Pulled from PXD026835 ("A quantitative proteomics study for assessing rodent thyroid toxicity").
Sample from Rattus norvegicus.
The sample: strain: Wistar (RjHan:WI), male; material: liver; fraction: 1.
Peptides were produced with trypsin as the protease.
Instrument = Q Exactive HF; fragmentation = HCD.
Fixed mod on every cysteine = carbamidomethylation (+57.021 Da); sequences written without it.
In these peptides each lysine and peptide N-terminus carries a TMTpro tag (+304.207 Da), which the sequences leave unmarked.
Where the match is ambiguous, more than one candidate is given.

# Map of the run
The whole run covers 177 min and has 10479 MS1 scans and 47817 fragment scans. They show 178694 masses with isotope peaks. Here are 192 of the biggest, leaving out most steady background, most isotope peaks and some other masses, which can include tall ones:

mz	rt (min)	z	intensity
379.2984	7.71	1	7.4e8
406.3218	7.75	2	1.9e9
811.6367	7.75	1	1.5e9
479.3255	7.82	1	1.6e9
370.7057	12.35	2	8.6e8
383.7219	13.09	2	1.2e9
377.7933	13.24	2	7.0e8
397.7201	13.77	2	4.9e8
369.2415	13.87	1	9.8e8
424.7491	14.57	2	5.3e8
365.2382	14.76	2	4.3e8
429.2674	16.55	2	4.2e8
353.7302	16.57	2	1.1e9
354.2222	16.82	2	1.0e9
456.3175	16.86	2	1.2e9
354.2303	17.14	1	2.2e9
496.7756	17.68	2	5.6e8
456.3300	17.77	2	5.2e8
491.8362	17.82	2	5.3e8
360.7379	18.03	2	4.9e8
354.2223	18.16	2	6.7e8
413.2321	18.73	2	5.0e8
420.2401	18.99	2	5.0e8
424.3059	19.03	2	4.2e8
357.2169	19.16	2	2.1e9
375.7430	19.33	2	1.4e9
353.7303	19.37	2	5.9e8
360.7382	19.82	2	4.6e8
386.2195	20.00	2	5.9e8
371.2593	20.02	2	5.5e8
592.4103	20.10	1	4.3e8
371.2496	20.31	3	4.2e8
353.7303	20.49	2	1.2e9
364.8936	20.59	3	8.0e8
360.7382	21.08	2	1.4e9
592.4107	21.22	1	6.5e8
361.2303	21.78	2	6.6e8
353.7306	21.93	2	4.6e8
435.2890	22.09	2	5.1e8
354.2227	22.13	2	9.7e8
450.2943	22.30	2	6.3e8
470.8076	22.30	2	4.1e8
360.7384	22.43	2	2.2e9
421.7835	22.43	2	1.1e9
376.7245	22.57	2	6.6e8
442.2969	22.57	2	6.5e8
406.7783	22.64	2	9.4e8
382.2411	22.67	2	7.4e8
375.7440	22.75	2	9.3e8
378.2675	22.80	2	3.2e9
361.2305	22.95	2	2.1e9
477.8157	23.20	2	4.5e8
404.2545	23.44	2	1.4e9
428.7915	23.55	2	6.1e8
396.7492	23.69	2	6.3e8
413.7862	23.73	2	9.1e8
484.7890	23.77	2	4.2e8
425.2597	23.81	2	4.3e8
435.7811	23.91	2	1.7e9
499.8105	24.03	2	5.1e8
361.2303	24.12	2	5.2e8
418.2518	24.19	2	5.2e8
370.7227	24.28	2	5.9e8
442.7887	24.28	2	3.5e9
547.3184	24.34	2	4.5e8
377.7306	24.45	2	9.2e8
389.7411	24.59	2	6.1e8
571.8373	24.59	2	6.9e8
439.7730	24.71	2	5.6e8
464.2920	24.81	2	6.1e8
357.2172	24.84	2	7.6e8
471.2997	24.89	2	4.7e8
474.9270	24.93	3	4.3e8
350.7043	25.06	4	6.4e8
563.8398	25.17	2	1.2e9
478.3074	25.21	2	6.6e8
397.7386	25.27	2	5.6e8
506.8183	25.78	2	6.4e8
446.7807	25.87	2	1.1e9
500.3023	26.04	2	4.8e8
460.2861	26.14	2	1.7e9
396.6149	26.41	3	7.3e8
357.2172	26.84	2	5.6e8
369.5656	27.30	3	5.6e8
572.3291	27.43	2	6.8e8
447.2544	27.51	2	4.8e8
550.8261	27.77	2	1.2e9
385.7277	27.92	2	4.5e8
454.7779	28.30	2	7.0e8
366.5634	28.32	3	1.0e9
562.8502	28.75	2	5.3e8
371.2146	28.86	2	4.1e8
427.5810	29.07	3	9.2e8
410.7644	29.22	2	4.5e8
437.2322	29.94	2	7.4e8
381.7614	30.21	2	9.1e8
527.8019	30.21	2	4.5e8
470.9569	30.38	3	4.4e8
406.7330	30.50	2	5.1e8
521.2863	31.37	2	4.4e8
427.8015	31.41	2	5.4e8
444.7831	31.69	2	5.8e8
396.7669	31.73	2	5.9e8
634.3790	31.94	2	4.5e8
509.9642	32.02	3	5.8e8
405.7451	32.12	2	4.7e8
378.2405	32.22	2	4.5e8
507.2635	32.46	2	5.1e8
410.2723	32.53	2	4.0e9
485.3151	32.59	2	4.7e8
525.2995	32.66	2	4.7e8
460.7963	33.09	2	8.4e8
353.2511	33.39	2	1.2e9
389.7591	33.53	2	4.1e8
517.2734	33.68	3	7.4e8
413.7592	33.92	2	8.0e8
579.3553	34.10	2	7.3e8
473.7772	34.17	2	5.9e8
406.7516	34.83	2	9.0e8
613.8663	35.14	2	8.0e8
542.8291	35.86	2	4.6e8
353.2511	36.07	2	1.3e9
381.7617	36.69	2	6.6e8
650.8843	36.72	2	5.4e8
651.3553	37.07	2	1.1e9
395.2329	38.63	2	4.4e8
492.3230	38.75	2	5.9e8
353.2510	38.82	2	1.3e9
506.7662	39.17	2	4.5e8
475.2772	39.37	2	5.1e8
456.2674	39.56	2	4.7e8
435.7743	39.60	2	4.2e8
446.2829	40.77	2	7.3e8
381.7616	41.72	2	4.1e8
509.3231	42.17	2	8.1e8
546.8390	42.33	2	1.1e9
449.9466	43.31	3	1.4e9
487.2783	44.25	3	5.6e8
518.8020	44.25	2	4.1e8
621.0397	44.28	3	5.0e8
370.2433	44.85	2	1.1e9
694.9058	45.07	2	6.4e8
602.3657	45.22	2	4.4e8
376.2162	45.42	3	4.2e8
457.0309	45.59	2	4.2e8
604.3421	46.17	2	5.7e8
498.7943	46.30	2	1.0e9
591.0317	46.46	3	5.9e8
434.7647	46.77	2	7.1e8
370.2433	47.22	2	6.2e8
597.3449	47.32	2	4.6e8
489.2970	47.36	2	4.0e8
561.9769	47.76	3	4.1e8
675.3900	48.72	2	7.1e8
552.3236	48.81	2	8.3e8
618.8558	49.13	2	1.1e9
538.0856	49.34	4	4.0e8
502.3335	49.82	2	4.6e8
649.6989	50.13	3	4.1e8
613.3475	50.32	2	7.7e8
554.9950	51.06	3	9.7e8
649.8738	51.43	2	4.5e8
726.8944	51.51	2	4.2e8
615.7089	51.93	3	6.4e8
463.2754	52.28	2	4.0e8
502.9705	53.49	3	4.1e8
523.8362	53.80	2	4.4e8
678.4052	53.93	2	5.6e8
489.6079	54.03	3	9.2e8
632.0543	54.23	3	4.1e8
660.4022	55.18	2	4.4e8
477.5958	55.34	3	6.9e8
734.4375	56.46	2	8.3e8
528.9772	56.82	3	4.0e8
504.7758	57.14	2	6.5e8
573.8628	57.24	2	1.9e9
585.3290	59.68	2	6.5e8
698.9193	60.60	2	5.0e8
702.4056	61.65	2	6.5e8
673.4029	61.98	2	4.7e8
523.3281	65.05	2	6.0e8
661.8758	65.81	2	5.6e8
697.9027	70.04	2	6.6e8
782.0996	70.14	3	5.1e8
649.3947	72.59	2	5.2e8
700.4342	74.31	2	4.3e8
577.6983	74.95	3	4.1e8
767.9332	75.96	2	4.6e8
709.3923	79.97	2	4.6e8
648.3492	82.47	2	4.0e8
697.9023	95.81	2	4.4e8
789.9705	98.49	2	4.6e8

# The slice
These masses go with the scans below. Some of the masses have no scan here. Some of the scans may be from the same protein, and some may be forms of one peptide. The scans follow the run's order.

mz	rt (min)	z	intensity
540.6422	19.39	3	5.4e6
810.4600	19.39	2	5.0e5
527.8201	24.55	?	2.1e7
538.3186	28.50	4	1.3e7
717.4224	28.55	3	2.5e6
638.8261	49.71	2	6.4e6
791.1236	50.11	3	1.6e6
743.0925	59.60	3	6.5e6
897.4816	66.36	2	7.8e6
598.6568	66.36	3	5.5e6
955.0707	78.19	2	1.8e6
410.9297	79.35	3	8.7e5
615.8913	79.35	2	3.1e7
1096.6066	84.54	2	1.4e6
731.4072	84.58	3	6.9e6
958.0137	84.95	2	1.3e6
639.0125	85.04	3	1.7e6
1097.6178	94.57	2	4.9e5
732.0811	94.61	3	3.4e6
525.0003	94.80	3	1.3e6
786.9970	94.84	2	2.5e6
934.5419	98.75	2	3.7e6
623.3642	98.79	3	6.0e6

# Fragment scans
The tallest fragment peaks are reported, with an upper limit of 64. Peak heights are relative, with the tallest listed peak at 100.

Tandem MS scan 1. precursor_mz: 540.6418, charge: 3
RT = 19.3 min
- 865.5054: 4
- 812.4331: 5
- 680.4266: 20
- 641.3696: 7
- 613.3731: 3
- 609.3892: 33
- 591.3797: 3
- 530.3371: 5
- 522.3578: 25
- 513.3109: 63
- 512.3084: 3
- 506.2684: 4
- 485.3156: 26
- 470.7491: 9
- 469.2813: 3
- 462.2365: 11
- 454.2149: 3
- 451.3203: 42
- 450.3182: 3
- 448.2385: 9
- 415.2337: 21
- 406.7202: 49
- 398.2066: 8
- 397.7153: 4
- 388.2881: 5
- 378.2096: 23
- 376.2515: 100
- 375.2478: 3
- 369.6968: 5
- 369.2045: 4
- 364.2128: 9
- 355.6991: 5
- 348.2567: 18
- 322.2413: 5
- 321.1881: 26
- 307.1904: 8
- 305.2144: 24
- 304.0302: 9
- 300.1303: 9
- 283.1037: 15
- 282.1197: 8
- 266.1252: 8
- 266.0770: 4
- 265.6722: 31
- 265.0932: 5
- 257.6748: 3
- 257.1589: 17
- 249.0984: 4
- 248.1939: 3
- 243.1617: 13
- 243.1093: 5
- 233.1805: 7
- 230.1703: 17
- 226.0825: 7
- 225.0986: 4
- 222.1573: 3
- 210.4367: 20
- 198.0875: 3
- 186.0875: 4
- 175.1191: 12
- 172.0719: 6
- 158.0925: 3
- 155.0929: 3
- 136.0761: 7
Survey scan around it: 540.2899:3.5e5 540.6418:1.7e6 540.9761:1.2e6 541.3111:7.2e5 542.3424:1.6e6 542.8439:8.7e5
Sequence: AHQNGQASAK (prob. 99%)
Protein: Peroxisomal bifunctional enzyme (Ehhadh, P07896)
Assignments: b1 376.2515, b2 513.3109, b5++ 406.7202, y1 451.3203, y3 609.3892, b3++ 321.1881, a2 485.3156, y2 522.3578, tag ion 305.2144, b4++ 378.2096, y4 680.4266, a1 348.2567, b2++ 257.1589, b6-NH3++ 462.2365, internal QNG 300.1303, b6++ 470.7491, internal HQ 266.1252, b5-NH3++ 398.2066, b3 641.3696, internal NG 172.0719, internal QN 243.1093, b5 812.4331, b4-NH3++ 369.6968, y6 865.5054, b5-H2O++ 397.7153, internal GQ 186.0875, b4-H2O++ 369.2045, b7++ 506.2684, a3 613.3731, internal GQ-CO 158.0925, y3-H2O 591.3797

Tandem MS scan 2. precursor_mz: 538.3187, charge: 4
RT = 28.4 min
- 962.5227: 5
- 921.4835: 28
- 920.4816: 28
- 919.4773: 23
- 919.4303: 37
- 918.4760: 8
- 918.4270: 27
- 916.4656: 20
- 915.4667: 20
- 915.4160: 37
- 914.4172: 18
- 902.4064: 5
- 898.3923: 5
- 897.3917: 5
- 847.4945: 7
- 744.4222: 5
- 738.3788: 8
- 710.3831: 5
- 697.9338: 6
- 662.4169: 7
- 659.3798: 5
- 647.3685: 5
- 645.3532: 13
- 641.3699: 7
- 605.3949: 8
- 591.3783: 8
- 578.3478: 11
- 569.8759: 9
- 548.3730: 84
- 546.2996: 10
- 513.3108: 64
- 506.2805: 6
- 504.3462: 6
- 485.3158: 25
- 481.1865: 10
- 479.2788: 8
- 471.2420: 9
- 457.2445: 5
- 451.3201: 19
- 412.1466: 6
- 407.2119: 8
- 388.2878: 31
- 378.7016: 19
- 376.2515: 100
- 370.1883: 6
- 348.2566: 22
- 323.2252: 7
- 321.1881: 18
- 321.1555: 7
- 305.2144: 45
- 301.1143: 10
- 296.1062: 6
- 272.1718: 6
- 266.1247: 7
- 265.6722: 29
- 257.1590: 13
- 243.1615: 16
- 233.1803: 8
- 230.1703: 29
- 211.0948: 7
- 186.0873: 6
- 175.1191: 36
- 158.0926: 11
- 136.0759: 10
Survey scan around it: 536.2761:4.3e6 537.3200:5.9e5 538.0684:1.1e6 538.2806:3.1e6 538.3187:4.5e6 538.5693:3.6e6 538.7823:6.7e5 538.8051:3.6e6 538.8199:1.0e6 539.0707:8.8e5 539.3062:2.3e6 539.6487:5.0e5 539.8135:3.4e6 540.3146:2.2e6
Relative to scan 1, the neutral mass is about 530.34 Da heavier. Recurring here: scan 1's b1, b2, b2++, b3, b3++ and y1.
Sequence: AHQN[Deamidated]GQASAKPK (prob. 99%)
Protein: Peroxisomal bifunctional enzyme (Ehhadh, P07896)
Assignments: b1 376.2515, y2 548.3730, b2 513.3108, tag ion 305.2144, a2 485.3158, a1 348.2566, b4++ 378.7016, y1 451.3201, b3++ 321.1881, b2++ 257.1590, internal QN[Deamidated]G 301.1143, b6++ 471.2420, y5++ 569.8759, b4-H2O 738.3788, internal SAK 591.3783, b5++ 407.2119, y6++ 605.3949, b3 641.3699, internal ASAK 662.4169, b4-NH3++ 370.1883, y8++ 697.9338

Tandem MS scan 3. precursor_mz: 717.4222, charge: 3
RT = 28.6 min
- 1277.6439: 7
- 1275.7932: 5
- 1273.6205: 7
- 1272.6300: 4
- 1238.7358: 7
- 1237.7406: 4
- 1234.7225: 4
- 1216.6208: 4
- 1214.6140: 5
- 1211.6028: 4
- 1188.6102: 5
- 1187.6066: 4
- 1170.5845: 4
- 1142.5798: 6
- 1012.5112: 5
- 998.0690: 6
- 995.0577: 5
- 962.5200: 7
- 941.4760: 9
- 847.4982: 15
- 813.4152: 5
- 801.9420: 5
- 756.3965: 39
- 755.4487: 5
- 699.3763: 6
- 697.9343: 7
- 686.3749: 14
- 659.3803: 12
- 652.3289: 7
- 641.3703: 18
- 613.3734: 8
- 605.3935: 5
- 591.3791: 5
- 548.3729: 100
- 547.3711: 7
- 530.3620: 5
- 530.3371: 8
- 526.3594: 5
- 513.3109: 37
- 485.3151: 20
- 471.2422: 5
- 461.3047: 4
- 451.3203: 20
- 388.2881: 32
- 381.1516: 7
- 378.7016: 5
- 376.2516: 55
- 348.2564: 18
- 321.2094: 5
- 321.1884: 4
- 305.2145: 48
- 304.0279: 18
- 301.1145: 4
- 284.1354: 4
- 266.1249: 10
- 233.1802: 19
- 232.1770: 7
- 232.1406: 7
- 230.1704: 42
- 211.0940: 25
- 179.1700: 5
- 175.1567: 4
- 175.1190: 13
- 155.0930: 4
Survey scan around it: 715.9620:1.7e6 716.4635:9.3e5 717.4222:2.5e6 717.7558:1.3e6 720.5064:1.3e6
Same neutral mass as scan 2, in a different charge state and at about the same time. Recurring here: scan 2's b3, b3++, b4++, b6++, y1, y2, y6++ and y8++.
Sequence: AHQN[Deamidated]GQASAKPK (prob. 99%)
Protein: Peroxisomal bifunctional enzyme (Ehhadh, P07896)
Assignments: y2 548.3729, b1 376.2516, tag ion 305.2145, b4 756.3965, b2 513.3109, y1 451.3203, a2 485.3151, a1 348.2564, b3 641.3703, internal HQ 266.1249, b6 941.4760, a3 613.3734, internal HQN[Deamidated] 381.1516, y8++ 697.9343, a9 1142.5798, b6++ 471.2422, b5 813.4152, y2-H2O 530.3620, y6++ 605.3935, y9++ 755.4487, b7 1012.5112, b4++ 378.7016, b10++ 801.9420, internal SAK 591.3791, y4++ 526.3594, internal QN[Deamidated]G 301.1145, b9 1170.5845, b3++ 321.1884

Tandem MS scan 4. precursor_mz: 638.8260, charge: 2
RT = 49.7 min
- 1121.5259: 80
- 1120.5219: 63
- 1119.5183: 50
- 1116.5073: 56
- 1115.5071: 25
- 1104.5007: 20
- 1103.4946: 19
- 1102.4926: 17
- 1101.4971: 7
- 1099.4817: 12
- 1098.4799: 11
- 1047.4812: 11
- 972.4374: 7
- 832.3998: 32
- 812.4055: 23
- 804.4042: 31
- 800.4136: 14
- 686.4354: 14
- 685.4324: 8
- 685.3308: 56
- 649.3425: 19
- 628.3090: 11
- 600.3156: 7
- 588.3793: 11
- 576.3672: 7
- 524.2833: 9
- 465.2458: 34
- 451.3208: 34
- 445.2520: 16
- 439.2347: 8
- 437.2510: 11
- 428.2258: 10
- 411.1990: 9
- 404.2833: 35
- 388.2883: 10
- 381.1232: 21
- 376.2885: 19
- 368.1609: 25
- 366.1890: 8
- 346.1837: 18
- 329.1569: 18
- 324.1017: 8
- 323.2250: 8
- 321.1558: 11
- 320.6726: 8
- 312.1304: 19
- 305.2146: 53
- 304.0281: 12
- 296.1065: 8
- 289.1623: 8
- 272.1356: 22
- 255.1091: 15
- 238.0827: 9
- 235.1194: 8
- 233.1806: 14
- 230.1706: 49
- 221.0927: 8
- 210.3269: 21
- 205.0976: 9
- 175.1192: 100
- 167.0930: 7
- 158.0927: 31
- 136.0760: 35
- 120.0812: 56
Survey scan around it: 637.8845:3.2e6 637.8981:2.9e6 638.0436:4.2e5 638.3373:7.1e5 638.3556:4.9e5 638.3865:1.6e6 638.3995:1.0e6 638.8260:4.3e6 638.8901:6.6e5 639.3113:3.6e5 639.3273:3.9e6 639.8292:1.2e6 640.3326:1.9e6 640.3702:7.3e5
Sequence: CYGFVGNR (prob. 99%)
Protein: Peroxisomal bifunctional enzyme (Ehhadh, P07896)
Assignments: y1 175.1192, imm F 120.0812, b3 685.3308, tag ion 305.2146, imm Y 136.0760, b1 465.2458, b4 832.3998, a4 804.4042, y1-NH3 158.0927, internal YGF 368.1609, y7 812.4055, y2-NH3 272.1356, y6 649.3425, y3-NH3 329.1569, y3 346.1837, y4 445.2520, a1 437.2510, b2 628.3090, y4-NH3 428.2258, y2 289.1623, a2 600.3156

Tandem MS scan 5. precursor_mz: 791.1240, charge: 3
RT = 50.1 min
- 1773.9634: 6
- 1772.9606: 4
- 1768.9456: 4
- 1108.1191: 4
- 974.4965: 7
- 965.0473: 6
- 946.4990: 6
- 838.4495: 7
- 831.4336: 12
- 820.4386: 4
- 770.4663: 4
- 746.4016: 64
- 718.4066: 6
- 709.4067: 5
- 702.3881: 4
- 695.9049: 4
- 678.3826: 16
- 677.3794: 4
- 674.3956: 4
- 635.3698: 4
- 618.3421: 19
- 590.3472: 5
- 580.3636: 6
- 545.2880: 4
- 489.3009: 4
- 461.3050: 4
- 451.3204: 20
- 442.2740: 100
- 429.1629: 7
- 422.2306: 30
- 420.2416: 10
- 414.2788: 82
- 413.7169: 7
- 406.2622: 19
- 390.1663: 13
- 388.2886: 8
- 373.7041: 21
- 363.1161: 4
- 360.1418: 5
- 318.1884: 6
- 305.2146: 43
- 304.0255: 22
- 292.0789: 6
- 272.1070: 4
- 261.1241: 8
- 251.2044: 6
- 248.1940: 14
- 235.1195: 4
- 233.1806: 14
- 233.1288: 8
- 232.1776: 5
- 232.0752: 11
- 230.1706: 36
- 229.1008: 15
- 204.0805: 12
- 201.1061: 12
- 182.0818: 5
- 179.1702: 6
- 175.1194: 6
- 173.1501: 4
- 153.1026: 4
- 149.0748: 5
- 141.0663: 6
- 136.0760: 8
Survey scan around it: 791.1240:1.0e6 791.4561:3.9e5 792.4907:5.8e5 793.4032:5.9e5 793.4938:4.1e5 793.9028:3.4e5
Sequence: HPYEVGIKEEEK picked at isotope +1 (prob. 99%)
Protein: Peroxisomal bifunctional enzyme (Ehhadh, P07896)
Assignments: b1 442.2740, a1 414.2788, tag ion 305.2146, y1 451.3204, internal PYE 390.1663, b4 831.4336, imm Y 136.0760, y4 838.4495, y2 580.3636, b10-NH3 1773.9634, y11++ 965.0473, y3 709.4067, b3 702.3881, a3 674.3956, y8++ 770.4663, y4-H2O 820.4386

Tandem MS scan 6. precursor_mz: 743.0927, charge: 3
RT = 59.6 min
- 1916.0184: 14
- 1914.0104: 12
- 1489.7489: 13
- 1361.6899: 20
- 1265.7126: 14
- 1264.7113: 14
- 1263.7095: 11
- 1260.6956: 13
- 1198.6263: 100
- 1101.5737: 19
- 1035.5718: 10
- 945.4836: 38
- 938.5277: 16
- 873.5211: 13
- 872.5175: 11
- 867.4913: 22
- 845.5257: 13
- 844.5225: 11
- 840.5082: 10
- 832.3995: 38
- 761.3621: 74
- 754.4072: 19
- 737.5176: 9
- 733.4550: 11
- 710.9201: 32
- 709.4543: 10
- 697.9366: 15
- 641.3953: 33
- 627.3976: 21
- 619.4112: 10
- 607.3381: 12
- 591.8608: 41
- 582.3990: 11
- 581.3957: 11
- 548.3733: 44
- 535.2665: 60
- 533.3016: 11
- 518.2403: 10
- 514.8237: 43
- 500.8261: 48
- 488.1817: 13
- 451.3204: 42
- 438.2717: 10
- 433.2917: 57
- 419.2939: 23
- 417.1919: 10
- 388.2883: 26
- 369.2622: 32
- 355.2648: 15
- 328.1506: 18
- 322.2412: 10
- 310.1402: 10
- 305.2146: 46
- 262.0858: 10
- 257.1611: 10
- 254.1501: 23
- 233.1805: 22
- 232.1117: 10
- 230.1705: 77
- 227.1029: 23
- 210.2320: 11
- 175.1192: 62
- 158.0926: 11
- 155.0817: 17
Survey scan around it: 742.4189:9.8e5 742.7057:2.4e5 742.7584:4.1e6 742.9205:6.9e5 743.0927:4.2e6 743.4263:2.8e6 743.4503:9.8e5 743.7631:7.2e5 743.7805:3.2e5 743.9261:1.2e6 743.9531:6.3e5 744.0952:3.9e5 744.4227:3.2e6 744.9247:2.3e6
Sequence: KQYPGVLAPETCVR picked at isotope +1 (prob. 99%)
Protein: Peroxisomal bifunctional enzyme (Ehhadh, P07896)
Assignments: y11 1198.6263, y6 761.3621, y1 175.1192, y4 535.2665, b2++ 433.2917, tag ion 305.2146, b3++ 514.8237, b5++ 591.8608, y7 832.3995, y8 945.4836, b6++ 641.3953, b1++ 369.2622, internal PE 227.1029, internal PGV 254.1501, y12 1361.6899, y10 1101.5737, internal PET 328.1506, internal PG 155.0817, b7++ 697.9366, internal PETC 488.1817, y13 1489.7489, y1-NH3 158.0926, b8++ 733.4550, y4-NH3 518.2403, y2-NH3 257.1611, internal TC 262.0858, internal PGVLA 438.2717, y3-NH3 417.1919, internal PET-H2O 310.1402, b1 737.5176

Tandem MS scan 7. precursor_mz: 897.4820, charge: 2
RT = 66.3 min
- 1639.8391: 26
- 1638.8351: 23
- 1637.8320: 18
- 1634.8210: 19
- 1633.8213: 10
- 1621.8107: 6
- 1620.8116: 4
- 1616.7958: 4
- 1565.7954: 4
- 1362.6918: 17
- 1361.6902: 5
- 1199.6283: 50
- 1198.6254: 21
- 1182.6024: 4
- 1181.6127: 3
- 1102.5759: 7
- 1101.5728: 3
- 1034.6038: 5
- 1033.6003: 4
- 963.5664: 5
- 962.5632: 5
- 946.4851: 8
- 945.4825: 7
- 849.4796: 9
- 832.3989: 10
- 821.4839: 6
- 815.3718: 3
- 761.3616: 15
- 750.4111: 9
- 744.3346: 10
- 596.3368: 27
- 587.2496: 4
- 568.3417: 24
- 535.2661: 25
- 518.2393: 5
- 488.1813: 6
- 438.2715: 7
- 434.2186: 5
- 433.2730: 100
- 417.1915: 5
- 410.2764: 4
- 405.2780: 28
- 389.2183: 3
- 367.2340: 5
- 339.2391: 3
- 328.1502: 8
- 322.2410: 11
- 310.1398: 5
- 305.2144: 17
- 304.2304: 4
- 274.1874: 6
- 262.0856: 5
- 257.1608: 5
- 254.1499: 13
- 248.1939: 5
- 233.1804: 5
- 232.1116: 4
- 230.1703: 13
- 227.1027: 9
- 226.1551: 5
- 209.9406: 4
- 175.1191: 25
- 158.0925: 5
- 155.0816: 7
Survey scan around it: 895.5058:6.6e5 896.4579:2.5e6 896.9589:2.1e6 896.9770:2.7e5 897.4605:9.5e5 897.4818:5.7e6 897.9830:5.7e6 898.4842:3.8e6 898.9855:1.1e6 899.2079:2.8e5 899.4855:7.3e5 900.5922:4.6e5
Sequence: QYPGVLAPETCVR (prob. 99%)
Protein: Peroxisomal bifunctional enzyme (Ehhadh, P07896)
Assignments: b1 433.2730, a1 405.2780, b2 596.3368, y1 175.1191, y4 535.2661, a2 568.3417, y11 1198.6254, tag ion 305.2144, y6 761.3616, internal PGV 254.1499, y6-NH3 744.3346, y7 832.3989, b4 750.4111, internal PE 227.1027, b5 849.4796, y8 isotope 946.4851, internal PET 328.1502, internal PGVLA 438.2715, y8 945.4825, internal PG 155.0816, internal PETC 488.1813, a5 821.4839, y2 274.1874, y1-NH3 158.0925, y2-NH3 257.1608, internal PGVL 367.2340, internal TC 262.0856, b6 isotope 963.5664, b6 962.5632, b7 isotope 1034.6038, internal PET-H2O 310.1398, y3-NH3 417.1915, y12 1361.6902, y3 434.2186, y4-NH3 518.2393, internal PETCV 587.2496, b7 1033.6003, y7-NH3 815.3718, y10 1101.5728

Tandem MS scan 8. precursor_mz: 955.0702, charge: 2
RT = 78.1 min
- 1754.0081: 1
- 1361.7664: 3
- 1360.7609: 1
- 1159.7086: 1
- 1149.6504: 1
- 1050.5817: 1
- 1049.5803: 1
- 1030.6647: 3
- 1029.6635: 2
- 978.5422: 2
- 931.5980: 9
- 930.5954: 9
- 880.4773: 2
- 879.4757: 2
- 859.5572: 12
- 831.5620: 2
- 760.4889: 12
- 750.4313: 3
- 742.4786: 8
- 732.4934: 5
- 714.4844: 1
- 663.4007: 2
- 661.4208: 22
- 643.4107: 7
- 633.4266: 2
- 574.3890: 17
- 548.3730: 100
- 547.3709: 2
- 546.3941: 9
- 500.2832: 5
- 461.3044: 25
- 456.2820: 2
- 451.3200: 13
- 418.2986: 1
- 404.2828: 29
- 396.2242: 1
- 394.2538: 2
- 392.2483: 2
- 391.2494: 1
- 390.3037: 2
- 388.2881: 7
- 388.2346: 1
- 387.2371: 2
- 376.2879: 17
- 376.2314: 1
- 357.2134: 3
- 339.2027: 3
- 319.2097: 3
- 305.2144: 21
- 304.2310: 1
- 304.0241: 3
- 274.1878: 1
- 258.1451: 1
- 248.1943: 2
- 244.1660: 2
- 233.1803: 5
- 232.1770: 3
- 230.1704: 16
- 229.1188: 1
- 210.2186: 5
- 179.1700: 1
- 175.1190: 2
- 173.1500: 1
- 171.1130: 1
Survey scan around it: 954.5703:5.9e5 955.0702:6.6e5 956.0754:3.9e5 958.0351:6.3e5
Sequence: VGISVVAVESDPK picked at isotope +1 (prob. 99%)
Protein: Peroxisomal bifunctional enzyme (Ehhadh, P07896)
Assignments: y2 548.3730, b1 404.2828, b2 461.3044, b4 661.4208, tag ion 305.2144, b3 574.3890, a1 376.2879, y1 451.3200, b6 859.5572, b5 760.4889, a3 546.3941, b7 isotope 931.5980, b7 930.5954, b5-H2O 742.4786, b4-H2O 643.4107, a5 732.4934, b8 isotope 1030.6647, b11 isotope 1361.7664, internal GISV 357.2134, y4 750.4313, y5 isotope 880.4773, y6 978.5422, y3 663.4007, a4 633.4266, b8 1029.6635, y5 879.4757, a6 831.5620, b11 1360.7609, y7 isotope 1050.5817, y7 1049.5803, internal GI 171.1130, internal VE 229.1188, internal GIS 258.1451

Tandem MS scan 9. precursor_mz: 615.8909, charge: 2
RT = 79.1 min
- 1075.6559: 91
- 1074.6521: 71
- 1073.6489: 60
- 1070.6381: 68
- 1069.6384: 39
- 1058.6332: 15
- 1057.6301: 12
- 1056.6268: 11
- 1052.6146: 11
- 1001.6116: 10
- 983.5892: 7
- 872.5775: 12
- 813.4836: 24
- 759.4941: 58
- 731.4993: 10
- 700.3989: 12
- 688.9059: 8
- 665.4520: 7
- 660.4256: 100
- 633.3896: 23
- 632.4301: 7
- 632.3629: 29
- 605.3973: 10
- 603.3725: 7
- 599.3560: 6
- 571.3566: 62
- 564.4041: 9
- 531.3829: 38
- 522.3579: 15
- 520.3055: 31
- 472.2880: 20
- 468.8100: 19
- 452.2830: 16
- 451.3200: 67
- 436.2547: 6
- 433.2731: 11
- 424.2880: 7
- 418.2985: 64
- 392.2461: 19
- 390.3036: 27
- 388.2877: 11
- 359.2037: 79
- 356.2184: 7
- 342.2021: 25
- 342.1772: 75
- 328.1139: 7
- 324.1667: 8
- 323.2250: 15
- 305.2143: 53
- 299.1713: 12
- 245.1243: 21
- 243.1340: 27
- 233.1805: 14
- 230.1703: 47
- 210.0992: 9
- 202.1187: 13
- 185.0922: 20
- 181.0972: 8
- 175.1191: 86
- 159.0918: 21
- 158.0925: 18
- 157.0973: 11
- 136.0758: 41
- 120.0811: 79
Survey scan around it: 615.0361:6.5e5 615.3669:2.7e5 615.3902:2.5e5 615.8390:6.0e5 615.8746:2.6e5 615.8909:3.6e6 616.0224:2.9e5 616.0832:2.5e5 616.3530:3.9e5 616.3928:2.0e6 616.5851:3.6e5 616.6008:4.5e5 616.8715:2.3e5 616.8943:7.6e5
Sequence: LLEVIPSR (prob. 99%)
Protein: Peroxisomal bifunctional enzyme (Ehhadh, P07896)
Assignments: b3 660.4256, y1 175.1191, y3 359.2037, y3-NH3 342.1772, b1 418.2985, y5 571.3566, b4 759.4941, tag ion 305.2143, b2 531.3829, a1 390.3036, internal LEV 342.2021, y7 813.4836, y2-NH3 245.1243, y4 472.2880, y1-NH3 158.0925, b5 872.5775, y6 700.3989, a4 731.4993, a3 632.4301

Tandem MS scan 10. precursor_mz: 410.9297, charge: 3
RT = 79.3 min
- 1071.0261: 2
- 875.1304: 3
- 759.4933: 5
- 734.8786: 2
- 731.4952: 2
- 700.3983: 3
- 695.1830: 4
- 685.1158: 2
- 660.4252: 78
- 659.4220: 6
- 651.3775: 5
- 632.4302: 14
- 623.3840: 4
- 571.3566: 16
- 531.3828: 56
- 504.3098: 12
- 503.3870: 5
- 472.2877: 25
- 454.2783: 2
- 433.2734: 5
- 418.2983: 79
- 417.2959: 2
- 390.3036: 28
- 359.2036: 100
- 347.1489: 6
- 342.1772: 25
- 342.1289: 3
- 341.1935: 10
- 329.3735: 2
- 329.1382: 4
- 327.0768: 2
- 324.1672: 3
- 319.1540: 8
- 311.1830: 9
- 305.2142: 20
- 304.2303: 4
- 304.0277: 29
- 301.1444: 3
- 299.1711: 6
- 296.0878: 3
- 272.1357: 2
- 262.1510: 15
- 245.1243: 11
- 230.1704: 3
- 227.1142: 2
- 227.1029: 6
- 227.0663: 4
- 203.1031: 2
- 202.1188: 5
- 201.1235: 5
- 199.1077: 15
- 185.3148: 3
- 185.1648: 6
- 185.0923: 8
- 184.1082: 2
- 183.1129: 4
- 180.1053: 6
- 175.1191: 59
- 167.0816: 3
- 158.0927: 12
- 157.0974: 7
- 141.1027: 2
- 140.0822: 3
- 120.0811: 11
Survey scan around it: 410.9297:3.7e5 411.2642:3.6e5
Same neutral mass as scan 9, in a different charge state and at about the same time. The peaks in common include that scan's b2, b3, b4, y1, y3, y4, y5 and y6.
Sequence: LLEVIPSR (prob. 99%)
Protein: Peroxisomal bifunctional enzyme (Ehhadh, P07896)
Assignments: y3 359.2036, b1 418.2983, b3 660.4252, y1 175.1191, b2 531.3828, a1 390.3036, y4 472.2877, y3-NH3 342.1772, tag ion 305.2142, y5 571.3566, y2 262.1510, a3 632.4302, y1-NH3 158.0927, y2-NH3 245.1243, y3-H2O 341.1935, internal PS 185.0923, internal PS-CO 157.0974, y3++ 180.1053, b4 759.4933, a2 503.3870, y6 700.3983, internal PS-H2O 167.0816, a4 731.4952, y4-H2O 454.2783

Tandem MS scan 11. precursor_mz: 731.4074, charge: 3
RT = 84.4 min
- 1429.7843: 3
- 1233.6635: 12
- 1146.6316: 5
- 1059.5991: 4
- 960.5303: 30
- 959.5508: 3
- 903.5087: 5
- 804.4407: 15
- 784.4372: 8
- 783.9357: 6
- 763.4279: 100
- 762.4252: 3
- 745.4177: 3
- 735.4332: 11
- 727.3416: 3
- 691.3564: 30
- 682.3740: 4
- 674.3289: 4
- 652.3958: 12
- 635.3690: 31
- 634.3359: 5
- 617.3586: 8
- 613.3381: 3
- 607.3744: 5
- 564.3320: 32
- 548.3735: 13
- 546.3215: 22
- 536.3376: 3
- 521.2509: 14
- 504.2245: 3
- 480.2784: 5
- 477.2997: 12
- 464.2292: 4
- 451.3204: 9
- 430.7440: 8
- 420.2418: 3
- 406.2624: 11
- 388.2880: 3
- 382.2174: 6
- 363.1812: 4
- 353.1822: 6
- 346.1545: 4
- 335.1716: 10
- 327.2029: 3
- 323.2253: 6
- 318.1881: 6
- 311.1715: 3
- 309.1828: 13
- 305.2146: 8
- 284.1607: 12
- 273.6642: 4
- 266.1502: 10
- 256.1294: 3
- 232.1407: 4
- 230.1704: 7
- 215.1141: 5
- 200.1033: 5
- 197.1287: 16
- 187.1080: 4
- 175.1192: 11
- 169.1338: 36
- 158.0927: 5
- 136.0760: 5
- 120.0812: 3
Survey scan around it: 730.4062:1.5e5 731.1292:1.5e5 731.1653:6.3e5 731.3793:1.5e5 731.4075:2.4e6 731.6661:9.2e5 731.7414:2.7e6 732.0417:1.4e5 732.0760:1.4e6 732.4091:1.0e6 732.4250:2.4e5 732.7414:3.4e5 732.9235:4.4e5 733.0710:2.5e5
Sequence: TASAQPVSSVGVLGLGTMGR (prob. 99%)
Protein: Peroxisomal bifunctional enzyme (Ehhadh, P07896)
Assignments: b5 763.4279, internal PV-CO 169.1338, b3 564.3320, b4 635.3690, y10 960.5303, y7 691.3564, b3-H2O 546.3215, internal PV 197.1287, y8 804.4407, y5 521.2509, b2 477.2997, internal PVS 284.1607, y13 1233.6635, b1 406.2624, a5 735.4332, y1 175.1192, internal PVS-H2O 266.1502, b4-H2O 617.3586, tag ion 305.2146, y6 634.3359, y1-NH3 158.0927, a4 607.3744, y2-NH3 215.1141, y9 903.5087, internal AQ 200.1033, y12 1146.6316, y11 1059.5991, y3-NH3 346.1545, y4 464.2292, y2 232.1407, internal VS 187.1080, y3 363.1812, y7-NH3 674.3289, b7 959.5508, internal GVLG 327.2029, y15 1429.7843, b5-H2O 745.4177, y5-NH3 504.2245, a3 536.3376

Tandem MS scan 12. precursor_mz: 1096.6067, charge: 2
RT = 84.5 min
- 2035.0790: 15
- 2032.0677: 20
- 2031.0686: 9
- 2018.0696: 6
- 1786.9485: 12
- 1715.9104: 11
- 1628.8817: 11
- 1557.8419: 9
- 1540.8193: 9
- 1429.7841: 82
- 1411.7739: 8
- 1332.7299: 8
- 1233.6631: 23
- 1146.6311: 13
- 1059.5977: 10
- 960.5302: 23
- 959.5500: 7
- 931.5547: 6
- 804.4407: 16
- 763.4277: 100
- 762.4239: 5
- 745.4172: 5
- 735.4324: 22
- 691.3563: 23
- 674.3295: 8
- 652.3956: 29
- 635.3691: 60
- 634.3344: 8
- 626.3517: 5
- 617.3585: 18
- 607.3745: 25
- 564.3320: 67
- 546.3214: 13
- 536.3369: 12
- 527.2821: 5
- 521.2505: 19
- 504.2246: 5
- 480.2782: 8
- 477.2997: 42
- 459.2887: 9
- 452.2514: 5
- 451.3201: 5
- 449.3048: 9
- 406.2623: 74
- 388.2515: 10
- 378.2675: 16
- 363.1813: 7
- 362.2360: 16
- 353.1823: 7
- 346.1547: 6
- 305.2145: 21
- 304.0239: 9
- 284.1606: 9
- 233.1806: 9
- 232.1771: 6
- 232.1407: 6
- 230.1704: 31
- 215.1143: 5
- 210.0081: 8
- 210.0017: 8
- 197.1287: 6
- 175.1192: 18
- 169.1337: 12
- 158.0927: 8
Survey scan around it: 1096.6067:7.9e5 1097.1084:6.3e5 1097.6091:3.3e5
Same neutral mass as scan 11, at another charge and at about the same time. Recurring here: that scan's y6, y7, y8, y10, y11, y12, y13 and y15.
Sequence: TASAQPVSSVGVLGLGTMGR (prob. 99%)
Protein: Peroxisomal bifunctional enzyme (Ehhadh, P07896)
Assignments: b5 763.4277, y15 1429.7841, b1 406.2623, b3 564.3320, b4 635.3691, b2 477.2997, a4 607.3745, y10 960.5302, y7 691.3563, y13 1233.6631, a5 735.4324, tag ion 305.2145, y5 521.2505, y1 175.1192, b4-H2O 617.3585, a1 378.2675, y8 804.4407, y12 1146.6311, b3-H2O 546.3214, internal PV-CO 169.1337, y19 1786.9485, a3 536.3369, y18 1715.9104, y17 1628.8817, y11 1059.5977, internal PVS 284.1606, y16 1557.8419, a2 449.3048, b2-H2O 459.2887, y16-NH3 1540.8193, y14 1332.7299, y1-NH3 158.0927, y15-H2O 1411.7739, y6 634.3344, y7-NH3 674.3295, b7 959.5500, y3 363.1813, internal PV 197.1287, y2 232.1407, y3-NH3 346.1547, a7 931.5547, y2-NH3 215.1143, y5-NH3 504.2246, b5-H2O 745.4172, internal PVSSVG 527.2821

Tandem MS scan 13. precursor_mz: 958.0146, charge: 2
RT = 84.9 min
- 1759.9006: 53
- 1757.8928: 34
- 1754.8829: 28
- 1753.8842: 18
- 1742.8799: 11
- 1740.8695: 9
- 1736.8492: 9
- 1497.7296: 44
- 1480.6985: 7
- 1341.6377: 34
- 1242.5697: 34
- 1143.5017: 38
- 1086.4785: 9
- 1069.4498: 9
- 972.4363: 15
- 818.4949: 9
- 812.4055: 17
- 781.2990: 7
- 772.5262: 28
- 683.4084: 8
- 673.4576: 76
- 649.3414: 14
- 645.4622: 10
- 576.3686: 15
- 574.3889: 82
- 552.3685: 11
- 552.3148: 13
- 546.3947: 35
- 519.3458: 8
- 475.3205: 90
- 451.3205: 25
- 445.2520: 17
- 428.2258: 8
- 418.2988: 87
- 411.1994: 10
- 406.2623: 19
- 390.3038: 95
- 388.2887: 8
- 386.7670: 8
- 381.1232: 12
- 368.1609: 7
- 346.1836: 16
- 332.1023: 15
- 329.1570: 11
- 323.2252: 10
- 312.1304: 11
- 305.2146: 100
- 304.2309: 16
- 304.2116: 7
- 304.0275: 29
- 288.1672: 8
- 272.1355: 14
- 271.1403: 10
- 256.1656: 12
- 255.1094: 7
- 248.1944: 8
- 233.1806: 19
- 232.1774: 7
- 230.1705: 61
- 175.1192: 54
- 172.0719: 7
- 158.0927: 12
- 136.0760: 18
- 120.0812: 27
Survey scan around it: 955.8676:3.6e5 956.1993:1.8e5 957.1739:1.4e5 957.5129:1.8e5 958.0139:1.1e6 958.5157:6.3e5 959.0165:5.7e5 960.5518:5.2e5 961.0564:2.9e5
Against scan 4, this peptide measures about 638.38 Da heavier. The peaks in common include that scan's y1, y3, y4, y6 and y7.
Sequence: IGVVVGNCYGFVGNR (prob. 99%)
Protein: Peroxisomal bifunctional enzyme (Ehhadh, P07896)
Assignments: tag ion 305.2146, a1 390.3038, b2 475.3205, b1 418.2988, b3 574.3889, b4 673.4576, y1 175.1192, y14 1497.7296, y10 1143.5017, a3 546.3947, y11 1242.5697, y12 1341.6377, b5 772.5262, imm F 120.0812, imm Y 136.0760, y7 812.4055, y4 445.2520, y3 346.1836, internal GNC 332.1023, y8 972.4363, y6 649.3414, y2-NH3 272.1355, internal GVV 256.1656, internal CYG 381.1232, y1-NH3 158.0927, y3-NH3 329.1570, a4 645.4622, internal VGN 271.1403, y9 1086.4785, y9-NH3 1069.4498, y4-NH3 428.2258, internal YGF 368.1609, y14-NH3 1480.6985, internal GN 172.0719

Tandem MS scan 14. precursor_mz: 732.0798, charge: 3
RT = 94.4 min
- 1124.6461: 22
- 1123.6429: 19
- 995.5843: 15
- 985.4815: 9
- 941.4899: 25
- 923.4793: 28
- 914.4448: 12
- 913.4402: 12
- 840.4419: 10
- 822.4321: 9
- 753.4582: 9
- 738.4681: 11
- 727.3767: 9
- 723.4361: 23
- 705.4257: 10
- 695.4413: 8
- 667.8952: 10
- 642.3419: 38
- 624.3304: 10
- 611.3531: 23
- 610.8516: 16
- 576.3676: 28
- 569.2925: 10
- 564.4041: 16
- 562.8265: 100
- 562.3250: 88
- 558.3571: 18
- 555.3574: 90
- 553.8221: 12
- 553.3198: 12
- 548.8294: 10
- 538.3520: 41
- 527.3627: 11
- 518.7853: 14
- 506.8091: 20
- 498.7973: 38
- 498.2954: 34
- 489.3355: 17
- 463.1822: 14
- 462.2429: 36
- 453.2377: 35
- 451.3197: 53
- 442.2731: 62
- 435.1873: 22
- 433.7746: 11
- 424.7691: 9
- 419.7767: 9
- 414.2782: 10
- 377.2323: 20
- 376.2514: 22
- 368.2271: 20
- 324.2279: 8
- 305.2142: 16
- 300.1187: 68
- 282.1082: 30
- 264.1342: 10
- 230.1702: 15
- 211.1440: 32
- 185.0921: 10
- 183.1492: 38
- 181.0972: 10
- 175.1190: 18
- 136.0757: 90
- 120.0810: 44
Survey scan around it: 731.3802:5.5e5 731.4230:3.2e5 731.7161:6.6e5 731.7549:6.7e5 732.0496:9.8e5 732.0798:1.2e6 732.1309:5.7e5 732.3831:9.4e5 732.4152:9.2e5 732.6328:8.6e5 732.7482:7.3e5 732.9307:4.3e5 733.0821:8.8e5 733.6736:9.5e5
Sequence: YSSPTTIATVMSLSK (prob. 85%) / something unlisted (prob. 15%)
Protein: Peroxisomal bifunctional enzyme (Ehhadh, P07896)
Assignments: y8-NH3++ isotope 562.8265, imm Y 136.0757, y8-NH3++ 562.3250, y1 451.3197, y2 538.3520, b3 642.3419, b6-H2O 923.4793, b6 941.4899, y8-NH3 isotope 1124.6461, y8-NH3 1123.6429, tag ion 305.2142, y4 738.4681, b5 840.4419, b3-H2O 624.3304, b5-H2O 822.4321

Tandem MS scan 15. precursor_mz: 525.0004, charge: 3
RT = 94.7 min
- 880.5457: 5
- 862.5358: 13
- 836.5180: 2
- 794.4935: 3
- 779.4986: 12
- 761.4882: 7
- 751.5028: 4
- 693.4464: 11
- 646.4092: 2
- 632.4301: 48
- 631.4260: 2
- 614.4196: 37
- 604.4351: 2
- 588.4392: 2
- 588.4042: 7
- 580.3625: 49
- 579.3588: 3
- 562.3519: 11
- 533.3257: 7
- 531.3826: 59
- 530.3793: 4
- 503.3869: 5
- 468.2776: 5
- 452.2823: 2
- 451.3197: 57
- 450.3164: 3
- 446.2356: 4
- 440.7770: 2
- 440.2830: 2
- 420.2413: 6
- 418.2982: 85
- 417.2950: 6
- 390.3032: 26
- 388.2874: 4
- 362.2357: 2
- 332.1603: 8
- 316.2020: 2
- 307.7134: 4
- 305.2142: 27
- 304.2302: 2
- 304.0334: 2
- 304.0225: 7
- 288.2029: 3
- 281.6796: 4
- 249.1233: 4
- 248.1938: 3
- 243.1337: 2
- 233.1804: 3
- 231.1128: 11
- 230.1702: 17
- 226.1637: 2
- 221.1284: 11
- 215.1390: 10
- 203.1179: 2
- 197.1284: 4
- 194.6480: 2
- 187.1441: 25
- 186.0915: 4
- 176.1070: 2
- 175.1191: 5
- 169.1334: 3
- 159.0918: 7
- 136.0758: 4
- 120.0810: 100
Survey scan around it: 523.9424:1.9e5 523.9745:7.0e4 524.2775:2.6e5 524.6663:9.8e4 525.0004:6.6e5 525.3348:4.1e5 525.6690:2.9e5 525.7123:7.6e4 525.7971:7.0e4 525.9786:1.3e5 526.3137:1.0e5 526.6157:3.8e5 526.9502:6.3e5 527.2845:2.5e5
Sequence: IITFTLEK (prob. 99%)
Protein: Peroxisomal bifunctional enzyme (Ehhadh, P07896)
Assignments: imm F 120.0810, b1 418.2982, b2 531.3826, y1 451.3197, y2 580.3625, b3 632.4301, b3-H2O 614.4196, tag ion 305.2142, a1 390.3032, internal IT-CO 187.1441, b5-H2O 862.5358, b4 779.4986, y2-H2O 562.3519, internal TF-H2O 231.1128, internal TF-CO 221.1284, y3 693.4464, internal IT 215.1390, b4-H2O 761.4882, b5 880.5457, a2 503.3869, internal IT-H2O 197.1284, a4 751.5028, internal TF 249.1233, y2-H2O++ 281.6796, y4 794.4935, a3 604.4351, internal LE 243.1337, y1++ 226.1637

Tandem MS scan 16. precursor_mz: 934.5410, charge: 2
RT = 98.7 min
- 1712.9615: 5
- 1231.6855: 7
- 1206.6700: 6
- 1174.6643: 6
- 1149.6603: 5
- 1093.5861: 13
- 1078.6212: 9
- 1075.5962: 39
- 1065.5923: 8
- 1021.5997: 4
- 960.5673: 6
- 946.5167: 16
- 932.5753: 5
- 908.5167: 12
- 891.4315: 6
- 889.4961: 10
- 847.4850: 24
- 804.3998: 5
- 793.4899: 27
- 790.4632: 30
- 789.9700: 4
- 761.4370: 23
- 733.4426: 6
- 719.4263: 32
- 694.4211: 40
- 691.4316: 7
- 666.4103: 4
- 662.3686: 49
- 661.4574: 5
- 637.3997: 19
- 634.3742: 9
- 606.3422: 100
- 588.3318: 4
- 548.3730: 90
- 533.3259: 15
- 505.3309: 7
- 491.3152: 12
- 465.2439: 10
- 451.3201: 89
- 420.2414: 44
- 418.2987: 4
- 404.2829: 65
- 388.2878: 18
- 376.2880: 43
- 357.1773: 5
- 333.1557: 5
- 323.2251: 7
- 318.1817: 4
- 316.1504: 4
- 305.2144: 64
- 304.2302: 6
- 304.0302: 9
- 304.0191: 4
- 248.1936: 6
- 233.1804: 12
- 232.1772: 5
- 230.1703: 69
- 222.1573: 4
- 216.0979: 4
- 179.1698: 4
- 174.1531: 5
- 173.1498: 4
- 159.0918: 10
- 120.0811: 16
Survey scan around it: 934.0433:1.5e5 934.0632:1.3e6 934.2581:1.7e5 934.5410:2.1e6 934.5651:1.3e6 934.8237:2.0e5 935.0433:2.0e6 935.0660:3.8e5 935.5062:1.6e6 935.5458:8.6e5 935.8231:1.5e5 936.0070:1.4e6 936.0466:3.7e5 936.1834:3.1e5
Sequence: VSDLAGLDVGWK (prob. 99%)
Protein: Peroxisomal bifunctional enzyme (Ehhadh, P07896)
Assignments: b3 606.3422, y1 451.3201, b1 404.2829, tag ion 305.2144, a1 376.2880, y3 694.4211, b8 1075.5962, b4 719.4263, b5 790.4632, y4 793.4899, b6 847.4850, y2 637.3997, y5 908.5167, b2 491.3152, imm W 159.0918, y7 1078.6212, a4 691.4316, b10 1231.6855, b9 1174.6643, b7 960.5673, internal DLAG 357.1773, a7 932.5753, y8 1149.6603, y6 1021.5997, b3-H2O 588.3318, internal SDL 316.1504
Further peaks fit a co-eluting peptide: DIEVQGFLIPK (2+, m/z 934.06): b2 533.3259, y2 548.3730, y3 661.4574, b3 662.3686, b4 761.4370, b5 889.4961, b6 946.5167, b7 1093.5861, b8 1206.6700

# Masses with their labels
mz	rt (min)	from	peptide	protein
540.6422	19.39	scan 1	AHQNGQASAK	Ehhadh
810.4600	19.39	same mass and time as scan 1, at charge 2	AHQNGQASAK	Ehhadh
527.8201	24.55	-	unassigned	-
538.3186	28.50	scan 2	AHQN[Deamidated]GQASAKPK	Ehhadh
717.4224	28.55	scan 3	AHQN[Deamidated]GQASAKPK	Ehhadh
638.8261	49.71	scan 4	CYGFVGNR	Ehhadh
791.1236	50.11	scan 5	HPYEVGIKEEEK picked at isotope +1	Ehhadh
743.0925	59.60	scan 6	KQYPGVLAPETCVR picked at isotope +1	Ehhadh
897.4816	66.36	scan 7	QYPGVLAPETCVR	Ehhadh
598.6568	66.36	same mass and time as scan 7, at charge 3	QYPGVLAPETCVR	Ehhadh
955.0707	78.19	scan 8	VGISVVAVESDPK picked at isotope +1	Ehhadh
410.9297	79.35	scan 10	LLEVIPSR	Ehhadh
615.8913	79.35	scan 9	LLEVIPSR	Ehhadh
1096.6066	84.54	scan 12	TASAQPVSSVGVLGLGTMGR	Ehhadh
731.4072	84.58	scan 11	TASAQPVSSVGVLGLGTMGR	Ehhadh
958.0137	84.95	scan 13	IGVVVGNCYGFVGNR	Ehhadh
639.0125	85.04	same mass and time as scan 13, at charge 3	IGVVVGNCYGFVGNR	Ehhadh
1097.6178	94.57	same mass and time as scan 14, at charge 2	YSSPTTIATVMSLSK	Ehhadh
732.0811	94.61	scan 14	YSSPTTIATVMSLSK	Ehhadh
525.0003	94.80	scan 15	IITFTLEK	Ehhadh
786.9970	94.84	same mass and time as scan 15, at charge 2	IITFTLEK	Ehhadh
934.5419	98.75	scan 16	VSDLAGLDVGWK	Ehhadh
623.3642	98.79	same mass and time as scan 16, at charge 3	VSDLAGLDVGWK	Ehhadh

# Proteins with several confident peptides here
- Scans 1, 2, 3, 4, 5, 6, 7, 8, 9, 10, 11, 12, 13, 14, 15 and 16: 13 peptides of Peroxisomal bifunctional enzyme (Ehhadh, P07896). These scans cover residues 221-234, 242-253, 290-309, 318-330, 338-345, 350-361, 441-463, 468-482 and 520-531 of its 722 residues.